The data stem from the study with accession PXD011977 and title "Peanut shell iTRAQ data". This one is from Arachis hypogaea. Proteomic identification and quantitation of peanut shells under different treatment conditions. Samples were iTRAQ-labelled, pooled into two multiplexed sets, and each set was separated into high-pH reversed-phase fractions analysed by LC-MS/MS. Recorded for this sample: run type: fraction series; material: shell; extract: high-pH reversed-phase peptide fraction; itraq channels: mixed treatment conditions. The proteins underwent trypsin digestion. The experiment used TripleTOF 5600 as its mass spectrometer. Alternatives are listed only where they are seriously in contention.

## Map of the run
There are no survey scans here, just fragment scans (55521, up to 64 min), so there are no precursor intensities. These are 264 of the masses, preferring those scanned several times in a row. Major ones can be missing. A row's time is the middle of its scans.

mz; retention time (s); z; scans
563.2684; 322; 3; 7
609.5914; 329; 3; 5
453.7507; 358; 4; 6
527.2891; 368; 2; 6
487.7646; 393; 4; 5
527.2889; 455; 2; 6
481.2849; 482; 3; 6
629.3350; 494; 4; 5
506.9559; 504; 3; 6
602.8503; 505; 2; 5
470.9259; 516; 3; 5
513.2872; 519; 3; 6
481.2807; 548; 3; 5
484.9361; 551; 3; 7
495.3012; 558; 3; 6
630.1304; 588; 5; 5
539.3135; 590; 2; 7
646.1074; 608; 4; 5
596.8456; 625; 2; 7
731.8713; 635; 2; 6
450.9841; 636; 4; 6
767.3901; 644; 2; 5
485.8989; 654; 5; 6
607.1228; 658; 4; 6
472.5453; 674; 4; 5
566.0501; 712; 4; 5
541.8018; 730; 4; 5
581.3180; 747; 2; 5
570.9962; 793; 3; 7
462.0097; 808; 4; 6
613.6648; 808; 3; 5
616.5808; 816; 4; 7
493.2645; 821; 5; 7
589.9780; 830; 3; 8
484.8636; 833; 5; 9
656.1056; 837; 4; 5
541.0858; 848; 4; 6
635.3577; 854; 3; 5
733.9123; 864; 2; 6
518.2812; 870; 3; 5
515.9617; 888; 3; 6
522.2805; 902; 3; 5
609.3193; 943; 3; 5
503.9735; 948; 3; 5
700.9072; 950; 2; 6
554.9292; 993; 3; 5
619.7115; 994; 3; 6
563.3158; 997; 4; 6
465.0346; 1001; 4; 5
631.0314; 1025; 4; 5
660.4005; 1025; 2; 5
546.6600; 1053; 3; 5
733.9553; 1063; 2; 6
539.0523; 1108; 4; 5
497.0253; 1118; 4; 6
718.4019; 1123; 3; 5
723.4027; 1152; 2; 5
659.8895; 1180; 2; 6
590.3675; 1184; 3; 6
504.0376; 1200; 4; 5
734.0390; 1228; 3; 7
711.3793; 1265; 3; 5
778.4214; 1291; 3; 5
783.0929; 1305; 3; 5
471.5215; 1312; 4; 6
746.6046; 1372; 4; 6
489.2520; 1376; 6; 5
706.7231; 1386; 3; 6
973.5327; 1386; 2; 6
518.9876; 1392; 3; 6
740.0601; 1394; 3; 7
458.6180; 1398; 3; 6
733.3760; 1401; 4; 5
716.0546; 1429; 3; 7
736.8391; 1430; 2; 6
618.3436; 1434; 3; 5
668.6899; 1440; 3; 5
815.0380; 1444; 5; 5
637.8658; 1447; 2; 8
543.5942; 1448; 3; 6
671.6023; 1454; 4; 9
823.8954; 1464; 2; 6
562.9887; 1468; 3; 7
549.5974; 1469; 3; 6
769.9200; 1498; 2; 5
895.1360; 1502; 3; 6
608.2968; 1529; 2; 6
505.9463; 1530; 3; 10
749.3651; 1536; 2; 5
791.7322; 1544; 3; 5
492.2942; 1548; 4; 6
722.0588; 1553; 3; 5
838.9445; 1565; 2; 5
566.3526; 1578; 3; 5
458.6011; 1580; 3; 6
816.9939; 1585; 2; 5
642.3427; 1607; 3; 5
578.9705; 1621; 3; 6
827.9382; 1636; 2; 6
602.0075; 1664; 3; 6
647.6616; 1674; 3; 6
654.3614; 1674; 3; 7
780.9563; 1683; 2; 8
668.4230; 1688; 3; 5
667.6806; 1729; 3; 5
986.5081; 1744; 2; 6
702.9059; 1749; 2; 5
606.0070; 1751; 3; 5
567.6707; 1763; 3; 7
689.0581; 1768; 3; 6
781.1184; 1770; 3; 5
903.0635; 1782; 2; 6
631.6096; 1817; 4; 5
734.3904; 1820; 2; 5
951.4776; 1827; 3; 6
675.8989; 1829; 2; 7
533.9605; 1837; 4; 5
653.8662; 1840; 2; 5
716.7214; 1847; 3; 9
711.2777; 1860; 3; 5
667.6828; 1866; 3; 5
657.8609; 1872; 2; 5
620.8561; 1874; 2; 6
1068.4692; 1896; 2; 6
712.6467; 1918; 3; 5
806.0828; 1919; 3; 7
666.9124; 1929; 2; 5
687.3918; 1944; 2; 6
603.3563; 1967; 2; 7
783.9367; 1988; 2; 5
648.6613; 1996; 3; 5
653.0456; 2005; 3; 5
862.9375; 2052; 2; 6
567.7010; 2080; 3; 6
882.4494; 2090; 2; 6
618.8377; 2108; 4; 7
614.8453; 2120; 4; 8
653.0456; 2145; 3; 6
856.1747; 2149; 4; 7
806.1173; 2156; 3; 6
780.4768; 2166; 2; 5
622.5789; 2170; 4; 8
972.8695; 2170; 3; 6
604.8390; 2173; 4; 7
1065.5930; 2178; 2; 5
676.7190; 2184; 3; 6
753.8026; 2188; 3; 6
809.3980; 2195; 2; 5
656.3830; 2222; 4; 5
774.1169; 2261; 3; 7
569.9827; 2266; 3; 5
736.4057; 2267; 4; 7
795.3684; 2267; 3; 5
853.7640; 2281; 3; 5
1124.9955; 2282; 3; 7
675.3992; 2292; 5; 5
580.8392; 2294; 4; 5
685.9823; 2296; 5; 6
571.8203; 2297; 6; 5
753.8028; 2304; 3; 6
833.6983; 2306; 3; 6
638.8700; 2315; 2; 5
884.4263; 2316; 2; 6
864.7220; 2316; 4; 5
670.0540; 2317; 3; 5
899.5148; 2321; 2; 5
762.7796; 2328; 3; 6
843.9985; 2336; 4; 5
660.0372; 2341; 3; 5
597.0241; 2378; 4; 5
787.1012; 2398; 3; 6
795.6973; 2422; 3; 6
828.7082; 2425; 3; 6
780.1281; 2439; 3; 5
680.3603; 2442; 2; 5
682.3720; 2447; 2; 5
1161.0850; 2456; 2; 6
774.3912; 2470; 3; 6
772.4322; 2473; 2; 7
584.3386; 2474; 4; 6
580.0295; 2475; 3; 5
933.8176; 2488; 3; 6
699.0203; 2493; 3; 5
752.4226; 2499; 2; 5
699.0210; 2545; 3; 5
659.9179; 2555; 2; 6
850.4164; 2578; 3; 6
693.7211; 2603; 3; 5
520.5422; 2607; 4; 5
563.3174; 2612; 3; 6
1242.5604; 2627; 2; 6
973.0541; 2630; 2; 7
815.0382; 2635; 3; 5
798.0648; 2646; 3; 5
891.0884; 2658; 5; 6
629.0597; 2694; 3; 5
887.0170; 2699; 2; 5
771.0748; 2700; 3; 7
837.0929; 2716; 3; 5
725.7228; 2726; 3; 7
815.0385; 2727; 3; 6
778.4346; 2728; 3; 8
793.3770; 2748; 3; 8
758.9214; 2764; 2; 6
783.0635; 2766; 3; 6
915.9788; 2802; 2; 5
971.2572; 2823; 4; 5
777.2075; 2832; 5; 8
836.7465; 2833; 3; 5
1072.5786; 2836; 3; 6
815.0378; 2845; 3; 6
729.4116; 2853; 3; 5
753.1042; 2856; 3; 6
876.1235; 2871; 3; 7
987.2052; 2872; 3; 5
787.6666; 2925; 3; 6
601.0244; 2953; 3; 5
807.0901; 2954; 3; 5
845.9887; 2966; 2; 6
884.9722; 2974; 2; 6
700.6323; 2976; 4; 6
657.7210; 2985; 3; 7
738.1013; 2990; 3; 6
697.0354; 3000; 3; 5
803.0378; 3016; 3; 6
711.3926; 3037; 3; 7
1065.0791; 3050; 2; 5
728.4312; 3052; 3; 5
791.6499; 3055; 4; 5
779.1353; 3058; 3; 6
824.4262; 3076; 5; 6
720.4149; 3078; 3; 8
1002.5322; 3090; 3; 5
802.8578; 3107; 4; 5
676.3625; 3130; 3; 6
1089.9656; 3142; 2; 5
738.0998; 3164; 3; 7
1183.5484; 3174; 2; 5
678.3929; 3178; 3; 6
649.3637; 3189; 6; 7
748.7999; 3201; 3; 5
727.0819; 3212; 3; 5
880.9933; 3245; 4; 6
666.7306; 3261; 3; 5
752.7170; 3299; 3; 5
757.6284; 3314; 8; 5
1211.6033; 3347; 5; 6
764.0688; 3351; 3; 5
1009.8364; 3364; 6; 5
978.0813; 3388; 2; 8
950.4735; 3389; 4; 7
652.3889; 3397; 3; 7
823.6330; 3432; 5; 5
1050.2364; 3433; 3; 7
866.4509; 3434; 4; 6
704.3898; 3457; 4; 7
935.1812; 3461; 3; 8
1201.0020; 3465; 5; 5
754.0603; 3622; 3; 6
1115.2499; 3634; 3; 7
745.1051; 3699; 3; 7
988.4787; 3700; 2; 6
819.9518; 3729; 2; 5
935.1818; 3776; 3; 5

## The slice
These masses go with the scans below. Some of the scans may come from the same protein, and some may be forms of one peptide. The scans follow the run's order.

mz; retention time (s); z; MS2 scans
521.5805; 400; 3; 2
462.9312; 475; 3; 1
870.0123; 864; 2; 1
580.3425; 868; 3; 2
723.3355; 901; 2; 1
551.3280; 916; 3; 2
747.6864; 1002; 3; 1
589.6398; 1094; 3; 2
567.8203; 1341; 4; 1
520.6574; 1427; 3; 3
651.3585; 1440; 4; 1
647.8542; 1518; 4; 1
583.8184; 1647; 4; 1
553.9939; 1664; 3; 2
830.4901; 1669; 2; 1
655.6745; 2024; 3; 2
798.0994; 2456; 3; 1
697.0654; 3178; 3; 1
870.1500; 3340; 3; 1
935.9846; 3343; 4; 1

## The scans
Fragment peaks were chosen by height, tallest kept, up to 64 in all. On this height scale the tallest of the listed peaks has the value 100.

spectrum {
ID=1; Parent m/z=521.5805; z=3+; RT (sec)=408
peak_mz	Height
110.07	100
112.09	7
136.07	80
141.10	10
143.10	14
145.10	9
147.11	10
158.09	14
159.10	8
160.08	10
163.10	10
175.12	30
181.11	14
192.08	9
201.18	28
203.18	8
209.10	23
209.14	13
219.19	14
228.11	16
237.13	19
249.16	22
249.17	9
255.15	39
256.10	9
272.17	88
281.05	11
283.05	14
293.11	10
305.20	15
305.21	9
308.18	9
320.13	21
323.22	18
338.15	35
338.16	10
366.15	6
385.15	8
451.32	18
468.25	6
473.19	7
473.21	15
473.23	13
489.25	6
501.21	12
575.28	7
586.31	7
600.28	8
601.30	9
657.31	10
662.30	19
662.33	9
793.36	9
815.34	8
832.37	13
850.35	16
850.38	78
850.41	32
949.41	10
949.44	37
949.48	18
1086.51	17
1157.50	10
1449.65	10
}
Interpreted peaks:
immonium H 110.07
immonium R-NH3 112.09
immonium Y 136.07
y1-NH3 158.09
y1 175.12
int AH 209.10
a2 249.16
y2-NH3 255.15
y2 272.17
int EAH-H2O 320.13
int EAH 338.15
y5 575.28
y6 662.30
y7 793.36
y8-H2O 832.37
y8 850.38
y9 949.44
y10 1086.51
y13 1449.65
Best hit: IYEAHVGMSSSEPR
Certainty: almost certain

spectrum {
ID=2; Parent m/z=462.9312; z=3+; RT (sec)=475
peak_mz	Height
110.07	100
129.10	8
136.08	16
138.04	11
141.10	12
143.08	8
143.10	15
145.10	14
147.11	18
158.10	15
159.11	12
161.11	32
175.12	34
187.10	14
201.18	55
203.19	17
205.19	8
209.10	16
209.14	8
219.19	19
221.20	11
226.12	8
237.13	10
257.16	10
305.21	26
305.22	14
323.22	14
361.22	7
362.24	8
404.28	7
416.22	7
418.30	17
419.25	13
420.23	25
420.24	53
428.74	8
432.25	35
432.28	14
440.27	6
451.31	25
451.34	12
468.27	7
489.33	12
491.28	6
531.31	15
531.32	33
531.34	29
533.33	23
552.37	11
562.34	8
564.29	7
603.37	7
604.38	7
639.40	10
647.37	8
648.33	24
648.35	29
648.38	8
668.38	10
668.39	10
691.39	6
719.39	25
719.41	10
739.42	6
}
Interpreted peaks:
immonium H 110.07
y1-NH3 158.10
y1 175.12
y2-NH3 257.16
tag ion 305.21
y3 361.22
b1 420.24
y4 432.25
y5 531.32
b2 533.33
b3 648.35
y6 668.38
b4 719.39
y7 739.42
Best hit: [iTRAQ8plex]-DIDAHVASVR
Certainty: highly likely

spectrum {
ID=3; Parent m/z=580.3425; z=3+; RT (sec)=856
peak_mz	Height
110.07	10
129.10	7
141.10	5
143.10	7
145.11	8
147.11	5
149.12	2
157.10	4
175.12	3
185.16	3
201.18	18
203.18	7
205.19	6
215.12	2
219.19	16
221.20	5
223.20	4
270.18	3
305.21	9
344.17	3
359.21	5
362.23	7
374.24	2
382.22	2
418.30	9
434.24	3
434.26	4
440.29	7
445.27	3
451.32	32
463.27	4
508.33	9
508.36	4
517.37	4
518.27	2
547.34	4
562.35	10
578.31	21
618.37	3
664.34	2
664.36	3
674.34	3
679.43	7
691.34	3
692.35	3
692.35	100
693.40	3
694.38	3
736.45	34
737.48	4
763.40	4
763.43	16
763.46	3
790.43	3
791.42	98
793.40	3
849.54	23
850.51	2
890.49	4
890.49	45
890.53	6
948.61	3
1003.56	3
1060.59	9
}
Interpreted peaks:
int GV-CO 129.10
int GV 157.10
int VLG 270.18
b1 362.23
b2-H2O 445.27
y1 451.32
b2 463.27
y2-H2O 562.35
b3 578.31
a4 664.36
b4-H2O 674.34
y3 679.43
b4 692.35
y4 736.45
b5 791.42
y5 849.54
b6 890.49
y6 948.61
b7 1003.56
b8 1060.59
Best hit: [iTRAQ8plex]-GTDNVVLGVEK[iTRAQ8plex]
Certainty: almost certain

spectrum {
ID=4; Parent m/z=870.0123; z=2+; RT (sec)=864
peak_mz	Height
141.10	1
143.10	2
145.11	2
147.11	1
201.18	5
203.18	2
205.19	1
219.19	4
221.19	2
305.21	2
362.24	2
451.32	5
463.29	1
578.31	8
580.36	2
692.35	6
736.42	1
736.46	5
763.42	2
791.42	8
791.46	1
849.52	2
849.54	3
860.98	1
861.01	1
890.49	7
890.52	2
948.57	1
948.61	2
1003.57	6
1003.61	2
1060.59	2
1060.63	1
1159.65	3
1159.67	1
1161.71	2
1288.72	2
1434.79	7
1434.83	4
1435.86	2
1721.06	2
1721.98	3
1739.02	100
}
Same neutral mass as scan 3, at another charge and at about the same time. Shared peaks include that scan's b5, b6, b7, b8, y1, y4, y5 and y6.
Interpreted peaks:
tag ion 305.21
b1 362.24
y1 451.32
b2 463.29
b3 578.31
y2 580.36
b4 692.35
y4 736.46
a5 763.42
b5 791.42
y5 849.54
precursor-H2O^2 861.01
b6 890.49
y6 948.61
b7 1003.57
b8 1060.59
b9 1159.67
y8 1161.71
b10 1288.72
precursor 1739.02
Best hit: [iTRAQ8plex]-GTDNVVLGVEK[iTRAQ8plex]
Certainty: almost certain

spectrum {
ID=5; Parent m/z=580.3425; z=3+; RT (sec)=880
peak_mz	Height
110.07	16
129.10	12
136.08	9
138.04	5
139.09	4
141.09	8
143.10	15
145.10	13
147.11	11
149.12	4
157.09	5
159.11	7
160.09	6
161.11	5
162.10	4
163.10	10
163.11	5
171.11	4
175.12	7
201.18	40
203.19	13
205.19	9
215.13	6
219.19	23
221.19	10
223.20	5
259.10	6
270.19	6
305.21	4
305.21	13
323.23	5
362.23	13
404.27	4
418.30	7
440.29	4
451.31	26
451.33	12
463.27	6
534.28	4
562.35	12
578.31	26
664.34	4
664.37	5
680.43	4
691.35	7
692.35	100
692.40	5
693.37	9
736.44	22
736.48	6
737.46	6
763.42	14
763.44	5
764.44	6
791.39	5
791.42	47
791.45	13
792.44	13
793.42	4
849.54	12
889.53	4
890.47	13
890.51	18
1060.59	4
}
The same precursor as scan 3 and at about the same time. Shared peaks include scan 3's b3, b4, b5, b6, b8, y1, y4 and y5.
Interpreted peaks:
tag ion 305.21
b1 362.23
y1 451.31
b2 463.27
y2-H2O 562.35
b3 578.31
b4 692.35
y4 736.44
a5 763.42
b5 791.42
y5 849.54
b6 890.47
b8 1060.59
Best hit: [iTRAQ8plex]-GTDNVVLGVEK[iTRAQ8plex]
Certainty: almost certain

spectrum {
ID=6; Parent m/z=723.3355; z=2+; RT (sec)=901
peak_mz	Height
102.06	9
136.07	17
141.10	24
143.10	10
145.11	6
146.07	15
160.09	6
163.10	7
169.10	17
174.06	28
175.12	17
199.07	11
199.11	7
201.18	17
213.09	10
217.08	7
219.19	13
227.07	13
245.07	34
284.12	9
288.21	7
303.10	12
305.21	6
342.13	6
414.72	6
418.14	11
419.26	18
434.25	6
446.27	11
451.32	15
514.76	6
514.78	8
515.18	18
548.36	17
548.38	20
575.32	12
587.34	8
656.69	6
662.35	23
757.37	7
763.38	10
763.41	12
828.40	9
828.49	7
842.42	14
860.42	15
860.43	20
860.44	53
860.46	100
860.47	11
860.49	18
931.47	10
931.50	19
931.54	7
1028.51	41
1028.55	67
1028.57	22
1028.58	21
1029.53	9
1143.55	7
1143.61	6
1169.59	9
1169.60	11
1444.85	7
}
Interpreted peaks:
immonium E 102.06
a1 146.07
b1 174.06
y1 175.12
y2 288.21
b2 303.10
b3 418.14
y4 446.27
y10^2 514.78
b4 515.18
y5 575.32
y6 662.35
y7 763.38
y8-H2O 842.42
y8 860.44
y9 931.50
y10 1028.55
y11 1143.55
Best hit: [Acetyl]-MEDPAPTSEASIR
Certainty: almost certain

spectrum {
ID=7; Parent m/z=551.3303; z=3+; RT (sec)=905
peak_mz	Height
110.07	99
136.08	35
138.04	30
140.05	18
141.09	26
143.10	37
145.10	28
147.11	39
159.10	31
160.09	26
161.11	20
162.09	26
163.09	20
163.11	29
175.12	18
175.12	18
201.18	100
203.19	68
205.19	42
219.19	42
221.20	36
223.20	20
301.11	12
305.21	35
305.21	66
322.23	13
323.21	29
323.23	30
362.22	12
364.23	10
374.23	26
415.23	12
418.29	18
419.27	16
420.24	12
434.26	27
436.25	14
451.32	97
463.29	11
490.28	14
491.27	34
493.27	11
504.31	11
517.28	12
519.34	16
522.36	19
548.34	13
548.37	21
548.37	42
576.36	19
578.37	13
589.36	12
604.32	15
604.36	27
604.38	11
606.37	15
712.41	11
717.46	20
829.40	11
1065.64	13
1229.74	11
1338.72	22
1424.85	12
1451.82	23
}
Interpreted peaks:
tag ion 305.21
b1 420.24
y1 451.32
a2 463.29
b2 491.27
b7^2 517.28
y2 522.36
Best hit: [iTRAQ8plex]-DARGTLDPAK[iTRAQ8plex]
Certainty: more likely than not
Competing matches: [iTRAQ8plex]-EGLLINGEAK[iTRAQ8plex] - less likely
The evidence is split between these peptides.

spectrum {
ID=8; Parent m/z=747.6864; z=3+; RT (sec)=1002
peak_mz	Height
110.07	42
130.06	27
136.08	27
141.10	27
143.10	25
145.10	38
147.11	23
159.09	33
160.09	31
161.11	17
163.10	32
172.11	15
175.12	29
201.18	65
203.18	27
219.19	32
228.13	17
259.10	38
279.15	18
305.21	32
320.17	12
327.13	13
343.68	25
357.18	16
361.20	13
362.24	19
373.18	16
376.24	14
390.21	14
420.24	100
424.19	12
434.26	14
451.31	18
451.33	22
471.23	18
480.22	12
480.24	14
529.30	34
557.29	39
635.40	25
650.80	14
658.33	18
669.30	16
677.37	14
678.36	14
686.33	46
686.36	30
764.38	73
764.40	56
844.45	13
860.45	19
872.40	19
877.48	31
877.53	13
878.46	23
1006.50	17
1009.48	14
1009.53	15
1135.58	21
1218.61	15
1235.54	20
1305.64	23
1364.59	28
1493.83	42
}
Interpreted peaks:
immonium H 110.07
immonium W 159.09
y1 175.12
b2^2 279.15
tag ion 305.21
b3^2 343.68
y3-NH3 373.18
y3 390.21
b1 420.24
b5-H2O^2 471.23
b5^2 480.24
a2 529.30
b2 557.29
a3 658.33
y6 677.37
b3 686.33
y7 764.38
y8-NH3 860.45
b4 872.40
y8 877.48
y9 1006.50
y10 1135.58
b7 1235.54
b8 1364.59
Best hit: [iTRAQ8plex]-DHEWSM[Oxidation]EEISSSLTNR
Certainty: almost certain

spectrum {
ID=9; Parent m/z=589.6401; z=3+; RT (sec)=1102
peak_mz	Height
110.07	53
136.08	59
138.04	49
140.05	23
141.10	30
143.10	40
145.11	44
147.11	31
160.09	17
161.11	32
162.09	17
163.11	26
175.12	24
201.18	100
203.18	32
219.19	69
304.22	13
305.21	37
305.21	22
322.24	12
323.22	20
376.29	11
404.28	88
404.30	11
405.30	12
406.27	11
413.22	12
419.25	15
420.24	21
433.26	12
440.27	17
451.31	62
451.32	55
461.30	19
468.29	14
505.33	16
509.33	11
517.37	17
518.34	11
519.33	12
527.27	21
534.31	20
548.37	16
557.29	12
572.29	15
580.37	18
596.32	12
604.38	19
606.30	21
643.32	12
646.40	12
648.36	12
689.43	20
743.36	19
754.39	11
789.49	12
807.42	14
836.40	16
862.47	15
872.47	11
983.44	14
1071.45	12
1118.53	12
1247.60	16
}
Interpreted peaks: no assignments
Best hit: not identified

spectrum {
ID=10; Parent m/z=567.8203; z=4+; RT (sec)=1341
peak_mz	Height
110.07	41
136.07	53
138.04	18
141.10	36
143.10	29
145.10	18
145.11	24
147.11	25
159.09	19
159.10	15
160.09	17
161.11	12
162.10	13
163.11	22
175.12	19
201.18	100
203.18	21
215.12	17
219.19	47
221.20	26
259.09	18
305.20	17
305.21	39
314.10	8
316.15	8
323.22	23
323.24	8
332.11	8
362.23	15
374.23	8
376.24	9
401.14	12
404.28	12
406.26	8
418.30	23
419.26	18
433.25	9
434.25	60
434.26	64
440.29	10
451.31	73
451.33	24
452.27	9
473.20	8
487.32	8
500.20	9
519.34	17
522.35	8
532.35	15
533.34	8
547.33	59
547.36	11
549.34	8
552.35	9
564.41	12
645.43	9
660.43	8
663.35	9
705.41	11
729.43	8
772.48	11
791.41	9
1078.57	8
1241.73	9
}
Interpreted peaks: no assignments
Best hit: no confident match

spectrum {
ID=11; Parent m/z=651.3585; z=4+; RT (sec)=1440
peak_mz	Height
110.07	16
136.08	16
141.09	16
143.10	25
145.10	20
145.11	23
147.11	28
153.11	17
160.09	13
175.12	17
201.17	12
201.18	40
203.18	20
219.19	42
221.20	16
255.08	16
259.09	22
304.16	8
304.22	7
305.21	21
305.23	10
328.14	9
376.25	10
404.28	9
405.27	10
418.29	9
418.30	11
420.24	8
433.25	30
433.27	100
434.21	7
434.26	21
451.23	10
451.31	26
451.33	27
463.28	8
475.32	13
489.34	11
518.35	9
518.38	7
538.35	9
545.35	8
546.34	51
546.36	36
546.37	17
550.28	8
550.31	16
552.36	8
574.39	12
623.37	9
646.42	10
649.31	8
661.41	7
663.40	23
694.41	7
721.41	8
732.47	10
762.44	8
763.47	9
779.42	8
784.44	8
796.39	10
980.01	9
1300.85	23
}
Interpreted peaks:
y1 175.12
y2 304.16
a1 405.27
b1 433.27
y3-NH3 434.21
y3 451.23
a2 518.35
b2 546.36
y4 550.31
b4 732.47
y6 762.44
y10^2 784.44
Best hit: [iTRAQ8plex]-QIVSSTDEEDK[iTRAQ8plex]VIVFER
Certainty: almost certain

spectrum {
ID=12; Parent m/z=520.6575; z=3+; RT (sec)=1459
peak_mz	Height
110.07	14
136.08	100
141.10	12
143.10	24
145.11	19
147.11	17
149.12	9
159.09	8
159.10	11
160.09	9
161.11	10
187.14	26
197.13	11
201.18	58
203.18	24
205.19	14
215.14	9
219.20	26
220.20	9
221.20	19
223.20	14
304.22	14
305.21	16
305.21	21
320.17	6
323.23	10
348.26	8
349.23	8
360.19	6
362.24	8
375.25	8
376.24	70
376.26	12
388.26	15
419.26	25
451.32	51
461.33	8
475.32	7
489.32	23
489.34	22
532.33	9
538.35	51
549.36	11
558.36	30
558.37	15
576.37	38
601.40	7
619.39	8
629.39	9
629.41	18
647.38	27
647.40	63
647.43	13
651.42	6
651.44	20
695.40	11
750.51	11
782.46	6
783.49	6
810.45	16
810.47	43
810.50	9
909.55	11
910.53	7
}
Interpreted peaks:
immonium Y 136.08
a1 348.26
b1 376.24
y1 451.32
b2 489.34
y2 538.35
b3-H2O 558.36
b3 576.37
b4-H2O 629.39
b4 647.40
y3 651.44
y4 750.51
b5 810.47
b6 909.55
Best hit: [iTRAQ8plex]-AISAYVLSK[iTRAQ8plex]
Certainty: almost certain

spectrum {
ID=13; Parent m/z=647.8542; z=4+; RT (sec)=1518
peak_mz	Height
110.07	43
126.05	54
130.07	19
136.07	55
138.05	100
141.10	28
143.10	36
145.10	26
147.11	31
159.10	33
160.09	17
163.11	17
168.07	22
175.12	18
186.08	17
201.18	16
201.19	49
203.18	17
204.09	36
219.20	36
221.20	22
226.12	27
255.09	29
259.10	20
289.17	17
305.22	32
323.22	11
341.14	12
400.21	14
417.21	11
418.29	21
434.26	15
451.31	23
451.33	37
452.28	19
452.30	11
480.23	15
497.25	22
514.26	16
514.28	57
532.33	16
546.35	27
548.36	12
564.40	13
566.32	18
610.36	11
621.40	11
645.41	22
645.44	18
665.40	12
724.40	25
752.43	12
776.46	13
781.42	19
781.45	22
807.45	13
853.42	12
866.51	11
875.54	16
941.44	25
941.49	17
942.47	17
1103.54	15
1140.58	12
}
Interpreted peaks: no assignments
Best hit: not identified

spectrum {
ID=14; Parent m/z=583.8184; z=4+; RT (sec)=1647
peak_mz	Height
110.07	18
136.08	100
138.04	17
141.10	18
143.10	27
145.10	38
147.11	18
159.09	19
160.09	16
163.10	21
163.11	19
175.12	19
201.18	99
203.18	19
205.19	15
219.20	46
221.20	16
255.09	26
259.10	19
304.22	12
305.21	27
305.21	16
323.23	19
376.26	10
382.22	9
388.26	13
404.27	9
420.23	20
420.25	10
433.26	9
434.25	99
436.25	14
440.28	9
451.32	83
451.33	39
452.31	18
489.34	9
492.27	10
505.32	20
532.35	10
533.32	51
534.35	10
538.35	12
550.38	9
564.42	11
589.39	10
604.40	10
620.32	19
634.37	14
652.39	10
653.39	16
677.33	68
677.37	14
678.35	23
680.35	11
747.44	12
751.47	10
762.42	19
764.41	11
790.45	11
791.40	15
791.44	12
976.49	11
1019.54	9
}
Interpreted peaks:
immonium Y 136.08
tag ion 305.21
b1 434.25
int LLVN 440.28
y1 451.32
a2 505.32
b2 533.32
y2 538.35
a3 604.40
y3 652.39
y4 751.47
b7 976.49
Best hit: [iTRAQ8plex]-EVVDGGDEYSLLVNSK[iTRAQ8plex]
Certainty: highly likely

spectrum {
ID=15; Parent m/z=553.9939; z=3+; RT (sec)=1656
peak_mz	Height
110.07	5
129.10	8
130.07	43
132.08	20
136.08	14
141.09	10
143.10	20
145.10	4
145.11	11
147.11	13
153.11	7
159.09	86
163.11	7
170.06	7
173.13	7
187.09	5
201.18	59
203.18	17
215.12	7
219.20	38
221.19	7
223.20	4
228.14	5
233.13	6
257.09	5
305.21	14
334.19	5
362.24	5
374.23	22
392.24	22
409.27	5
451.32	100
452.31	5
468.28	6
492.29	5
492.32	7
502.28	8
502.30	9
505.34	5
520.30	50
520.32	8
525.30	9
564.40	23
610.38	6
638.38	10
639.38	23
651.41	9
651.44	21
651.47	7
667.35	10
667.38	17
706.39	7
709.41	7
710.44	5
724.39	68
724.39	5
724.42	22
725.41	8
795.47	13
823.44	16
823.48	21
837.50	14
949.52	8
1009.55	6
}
Interpreted peaks:
immonium W 159.09
tag ion 305.21
b1 392.24
y1 451.32
a2 492.32
b2-H2O 502.30
b2 520.30
y2 564.40
a3 639.38
y3 651.44
b3 667.38
b4-H2O 706.39
b4 724.39
y4 837.50
b6 1009.55
Best hit: [iTRAQ8plex]-SQFGVWSIK[iTRAQ8plex]
Certainty: almost certain

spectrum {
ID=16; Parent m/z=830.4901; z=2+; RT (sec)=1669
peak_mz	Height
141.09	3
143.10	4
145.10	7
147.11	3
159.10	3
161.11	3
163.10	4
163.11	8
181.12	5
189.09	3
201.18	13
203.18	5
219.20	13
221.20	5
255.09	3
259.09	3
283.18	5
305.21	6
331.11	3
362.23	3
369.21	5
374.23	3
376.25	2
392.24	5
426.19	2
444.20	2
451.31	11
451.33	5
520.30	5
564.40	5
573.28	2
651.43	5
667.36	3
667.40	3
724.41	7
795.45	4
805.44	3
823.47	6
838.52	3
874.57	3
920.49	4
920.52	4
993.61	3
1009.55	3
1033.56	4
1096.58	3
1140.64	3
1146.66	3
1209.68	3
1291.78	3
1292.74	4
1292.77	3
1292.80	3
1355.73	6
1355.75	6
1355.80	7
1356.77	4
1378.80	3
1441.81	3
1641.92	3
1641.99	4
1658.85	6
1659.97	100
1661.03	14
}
Same neutral mass as scan 15, in a different charge state and at about the same time. Recurring here: scan 15's b1, b2, b3, b4, b6, y1, y2 and y3.
Interpreted peaks:
tag ion 305.21
b1 392.24
y1 451.31
b2 520.30
y2 564.40
y3 651.43
b3 667.36
b4 724.41
b5-H2O 805.44
b5 823.47
y6 993.61
b6 1009.55
b7 1096.58
precursor 1659.97
Best hit: [iTRAQ8plex]-SQFGVWSIK[iTRAQ8plex]
Certainty: almost certain

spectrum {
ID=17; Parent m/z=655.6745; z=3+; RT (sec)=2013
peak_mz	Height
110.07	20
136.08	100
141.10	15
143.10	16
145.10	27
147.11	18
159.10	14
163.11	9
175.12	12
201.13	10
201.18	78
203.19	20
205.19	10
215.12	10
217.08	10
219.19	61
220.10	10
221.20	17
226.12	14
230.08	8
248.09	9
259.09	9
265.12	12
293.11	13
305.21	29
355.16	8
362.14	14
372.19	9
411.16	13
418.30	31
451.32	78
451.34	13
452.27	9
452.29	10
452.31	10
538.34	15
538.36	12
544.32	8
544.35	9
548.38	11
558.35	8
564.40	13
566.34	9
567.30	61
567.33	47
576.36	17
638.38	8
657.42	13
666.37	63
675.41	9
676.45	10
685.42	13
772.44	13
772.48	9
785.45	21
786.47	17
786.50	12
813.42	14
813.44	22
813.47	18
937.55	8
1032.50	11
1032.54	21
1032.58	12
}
Interpreted peaks:
y1 451.32
b1 452.29
y2 566.34
b2 567.30
a3 638.38
b3 666.37
a4 785.45
b4 813.44
Best hit: [iTRAQ8plex]-FDVFINDEDDK[iTRAQ8plex]
Certainty: almost certain

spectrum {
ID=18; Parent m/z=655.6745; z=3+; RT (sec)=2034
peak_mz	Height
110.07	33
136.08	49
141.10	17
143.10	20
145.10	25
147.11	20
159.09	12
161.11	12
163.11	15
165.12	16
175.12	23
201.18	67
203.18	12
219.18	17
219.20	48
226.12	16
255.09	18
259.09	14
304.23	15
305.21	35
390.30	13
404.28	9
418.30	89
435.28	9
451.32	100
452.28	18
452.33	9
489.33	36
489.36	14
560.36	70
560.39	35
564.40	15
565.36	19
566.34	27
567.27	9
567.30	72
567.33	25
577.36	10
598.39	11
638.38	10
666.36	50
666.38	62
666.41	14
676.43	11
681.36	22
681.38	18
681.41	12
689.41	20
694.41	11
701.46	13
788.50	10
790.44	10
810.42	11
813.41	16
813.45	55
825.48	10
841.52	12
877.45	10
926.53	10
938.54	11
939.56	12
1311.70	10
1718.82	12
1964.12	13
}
The same precursor as scan 17 and at about the same time. The peaks in common include that scan's b1, b2, b3, b4, y1 and y2.
Interpreted peaks:
tag ion 305.21
y1 451.32
b1 452.28
y2 566.34
b2 567.30
a3 638.38
b3 666.38
y3 681.36
y4 810.42
b4 813.45
b5 926.53
Best hit: [iTRAQ8plex]-FDVFINDEDDK[iTRAQ8plex]
Certainty: almost certain

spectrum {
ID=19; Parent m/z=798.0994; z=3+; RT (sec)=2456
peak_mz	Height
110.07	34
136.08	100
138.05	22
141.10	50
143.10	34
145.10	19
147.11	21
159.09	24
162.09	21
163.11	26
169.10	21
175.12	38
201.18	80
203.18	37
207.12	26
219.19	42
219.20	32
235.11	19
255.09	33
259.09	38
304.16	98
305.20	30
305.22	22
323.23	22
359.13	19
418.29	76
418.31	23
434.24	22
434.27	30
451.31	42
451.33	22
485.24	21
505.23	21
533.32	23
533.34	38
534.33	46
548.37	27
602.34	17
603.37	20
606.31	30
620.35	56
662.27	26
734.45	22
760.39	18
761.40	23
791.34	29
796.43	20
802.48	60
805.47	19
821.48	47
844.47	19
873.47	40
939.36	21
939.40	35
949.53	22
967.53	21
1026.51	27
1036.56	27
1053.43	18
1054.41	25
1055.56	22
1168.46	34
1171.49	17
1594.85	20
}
Interpreted peaks: no assignments
Best hit: no confident match

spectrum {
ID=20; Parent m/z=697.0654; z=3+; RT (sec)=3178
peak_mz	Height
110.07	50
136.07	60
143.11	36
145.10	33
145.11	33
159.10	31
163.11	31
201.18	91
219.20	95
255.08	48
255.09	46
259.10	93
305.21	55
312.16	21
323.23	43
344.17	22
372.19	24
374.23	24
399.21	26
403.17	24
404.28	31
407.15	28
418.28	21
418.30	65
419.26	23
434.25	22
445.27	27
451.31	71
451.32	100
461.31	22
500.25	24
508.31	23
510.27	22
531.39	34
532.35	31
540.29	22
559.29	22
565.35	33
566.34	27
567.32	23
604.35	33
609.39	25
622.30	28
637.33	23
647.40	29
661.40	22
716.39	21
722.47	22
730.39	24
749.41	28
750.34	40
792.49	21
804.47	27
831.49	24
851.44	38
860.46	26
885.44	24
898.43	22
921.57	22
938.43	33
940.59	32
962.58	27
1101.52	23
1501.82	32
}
Interpreted peaks:
tag ion 305.21
b1 404.28
y1 451.32
b3-H2O 604.35
y3 609.39
y4 722.47
b6 962.58
Best hit: [iTRAQ8plex]-VMSILNEEFLASK[iTRAQ8plex]
Certainty: highly likely

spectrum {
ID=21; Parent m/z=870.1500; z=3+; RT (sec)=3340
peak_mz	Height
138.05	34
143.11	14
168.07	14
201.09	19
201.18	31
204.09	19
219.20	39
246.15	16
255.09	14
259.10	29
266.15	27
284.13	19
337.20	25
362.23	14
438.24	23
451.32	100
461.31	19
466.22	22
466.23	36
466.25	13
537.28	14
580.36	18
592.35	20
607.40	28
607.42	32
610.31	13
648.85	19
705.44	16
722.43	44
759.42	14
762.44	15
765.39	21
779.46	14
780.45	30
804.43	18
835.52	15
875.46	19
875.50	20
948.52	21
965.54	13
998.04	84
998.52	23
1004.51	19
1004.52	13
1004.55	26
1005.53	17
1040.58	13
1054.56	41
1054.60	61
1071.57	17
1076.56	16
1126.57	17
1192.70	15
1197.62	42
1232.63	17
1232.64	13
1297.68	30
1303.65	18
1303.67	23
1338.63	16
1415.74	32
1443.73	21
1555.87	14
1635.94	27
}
Interpreted peaks:
y1 451.32
y2 580.36
y4-H2O 762.44
y4 780.45
b4 804.43
b5 875.46
y5-H2O 875.50
b6 1004.52
y6-H2O 1004.55
y6-NH3 1005.53
y7-NH3 1076.56
b8 1232.63
b9 1303.67
Best hit: [iTRAQ8plex]-QLEEAEIDAIVAEIEAEK[iTRAQ8plex]
Certainty: highly likely

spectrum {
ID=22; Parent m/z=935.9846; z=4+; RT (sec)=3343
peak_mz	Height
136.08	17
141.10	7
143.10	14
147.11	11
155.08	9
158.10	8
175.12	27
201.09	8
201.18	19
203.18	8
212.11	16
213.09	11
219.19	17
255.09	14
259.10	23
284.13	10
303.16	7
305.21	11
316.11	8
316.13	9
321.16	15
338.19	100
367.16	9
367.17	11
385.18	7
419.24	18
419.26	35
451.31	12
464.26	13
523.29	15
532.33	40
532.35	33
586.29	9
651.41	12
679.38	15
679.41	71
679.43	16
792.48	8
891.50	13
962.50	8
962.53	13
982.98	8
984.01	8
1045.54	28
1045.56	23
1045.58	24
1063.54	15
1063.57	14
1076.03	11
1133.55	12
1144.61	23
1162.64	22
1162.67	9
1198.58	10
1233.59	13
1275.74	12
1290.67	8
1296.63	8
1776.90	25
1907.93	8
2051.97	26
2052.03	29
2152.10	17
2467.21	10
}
Interpreted peaks:
immonium Y 136.08
int PG 155.08
y1 175.12
int AE 201.09
tag ion 305.21
int AED 316.11
y2-NH3 321.16
y2 338.19
b1 419.26
a3 651.41
b3 679.41
b5 891.50
b6 962.53
y19^2 982.98
b7-H2O 1045.56
b7 1063.57
y21^2 1076.03
y22^2 1133.55
b8-H2O 1144.61
b8 1162.64
y24^2 1233.59
b9 1275.74
y12 1296.63
b14 1776.90
y18 1907.93
y20 2051.97
Best hit: [iTRAQ8plex]-NIFPDATVIAEDVSGMPGLGRPVSEGGIGFDYR
Certainty: highly likely

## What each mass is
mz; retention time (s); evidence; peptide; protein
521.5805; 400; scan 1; IYEAHVGMSSSEPR; 1,4-alpha-glucan-branching enzyme 1, chloroplastic/amyloplastic (A0A445CD40)
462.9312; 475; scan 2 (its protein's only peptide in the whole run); [iTRAQ8plex]-DIDAHVASVR; Protein ROOT HAIR DEFECTIVE 3 homolog (A0A444XDZ6) (rests on one peptide)
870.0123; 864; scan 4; [iTRAQ8plex]-GTDNVVLGVEK[iTRAQ8plex]; Proteasome subunit alpha type (A0A445EUM0)
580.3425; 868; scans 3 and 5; [iTRAQ8plex]-GTDNVVLGVEK[iTRAQ8plex]; Proteasome subunit alpha type (A0A445EUM0)
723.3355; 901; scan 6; [Acetyl]-MEDPAPTSEASIR; SCD domain-containing protein (A0A445CMA4)
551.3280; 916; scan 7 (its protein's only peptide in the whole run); [iTRAQ8plex]-DARGTLDPAK[iTRAQ8plex] (uncertain); Subtilisin-like protease (A0A444ZQL8), if the peptide is right (rests on one peptide)
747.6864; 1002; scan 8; [iTRAQ8plex]-DHEWSM[Oxidation]EEISSSLTNR; 1,4-alpha-glucan-branching enzyme 1, chloroplastic/amyloplastic (A0A445CD40)
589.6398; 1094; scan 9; unassigned; -
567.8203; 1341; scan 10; unassigned; -
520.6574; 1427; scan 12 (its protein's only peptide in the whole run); [iTRAQ8plex]-AISAYVLSK[iTRAQ8plex]; (+)-neomenthol dehydrogenase (A0A445EH43) (rests on one peptide)
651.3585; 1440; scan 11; [iTRAQ8plex]-QIVSSTDEEDK[iTRAQ8plex]VIVFER; 1,4-alpha-glucan-branching enzyme 1, chloroplastic/amyloplastic (A0A445CD40)
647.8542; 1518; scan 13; unassigned; -
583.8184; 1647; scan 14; [iTRAQ8plex]-EVVDGGDEYSLLVNSK[iTRAQ8plex]; SCD domain-containing protein (A0A445CMA4)
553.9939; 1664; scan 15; [iTRAQ8plex]-SQFGVWSIK[iTRAQ8plex]; 1,4-alpha-glucan-branching enzyme 1, chloroplastic/amyloplastic (A0A445CD40)
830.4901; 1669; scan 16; [iTRAQ8plex]-SQFGVWSIK[iTRAQ8plex]; 1,4-alpha-glucan-branching enzyme 1, chloroplastic/amyloplastic (A0A445CD40)
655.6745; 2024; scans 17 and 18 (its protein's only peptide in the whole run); [iTRAQ8plex]-FDVFINDEDDK[iTRAQ8plex]; Tyrosinase copper-binding domain-containing protein (A0A444WYK0) (rests on one peptide)
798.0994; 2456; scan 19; unassigned; -
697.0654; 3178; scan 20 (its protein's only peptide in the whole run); [iTRAQ8plex]-VMSILNEEFLASK[iTRAQ8plex]; 2-oxoglutarate dehydrogenase, mitochondrial (A0A444XV77) (rests on one peptide)
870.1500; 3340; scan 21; [iTRAQ8plex]-QLEEAEIDAIVAEIEAEK[iTRAQ8plex]; Proteasome subunit alpha type (A0A445EUM0)
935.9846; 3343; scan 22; [iTRAQ8plex]-NIFPDATVIAEDVSGMPGLGRPVSEGGIGFDYR; 1,4-alpha-glucan-branching enzyme 1, chloroplastic/amyloplastic (A0A445CD40)

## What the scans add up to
- Scans 1, 8, 11, 15, 16 and 22: 5 peptides of 1,4-alpha-glucan-branching enzyme 1, chloroplastic/amyloplastic (Ahy_A07g034846, A0A445CD40). These scans cover residues 172-180, 257-270, 463-495, 513-528 and 663-679 of its 843 residues.
- Scans 3, 4, 5 and 21: 2 peptides of Proteasome subunit alpha type (Ahy_A01g003955, A0A445EUM0). These scans cover residues 38-48 and 218-235 of its 249 residues.
- Scans 6 and 14: 2 peptides of SCD domain-containing protein (Ahy_A06g026942, A0A445CMA4). These scans cover residues 1-13 and 662-677 of its 1138 residues.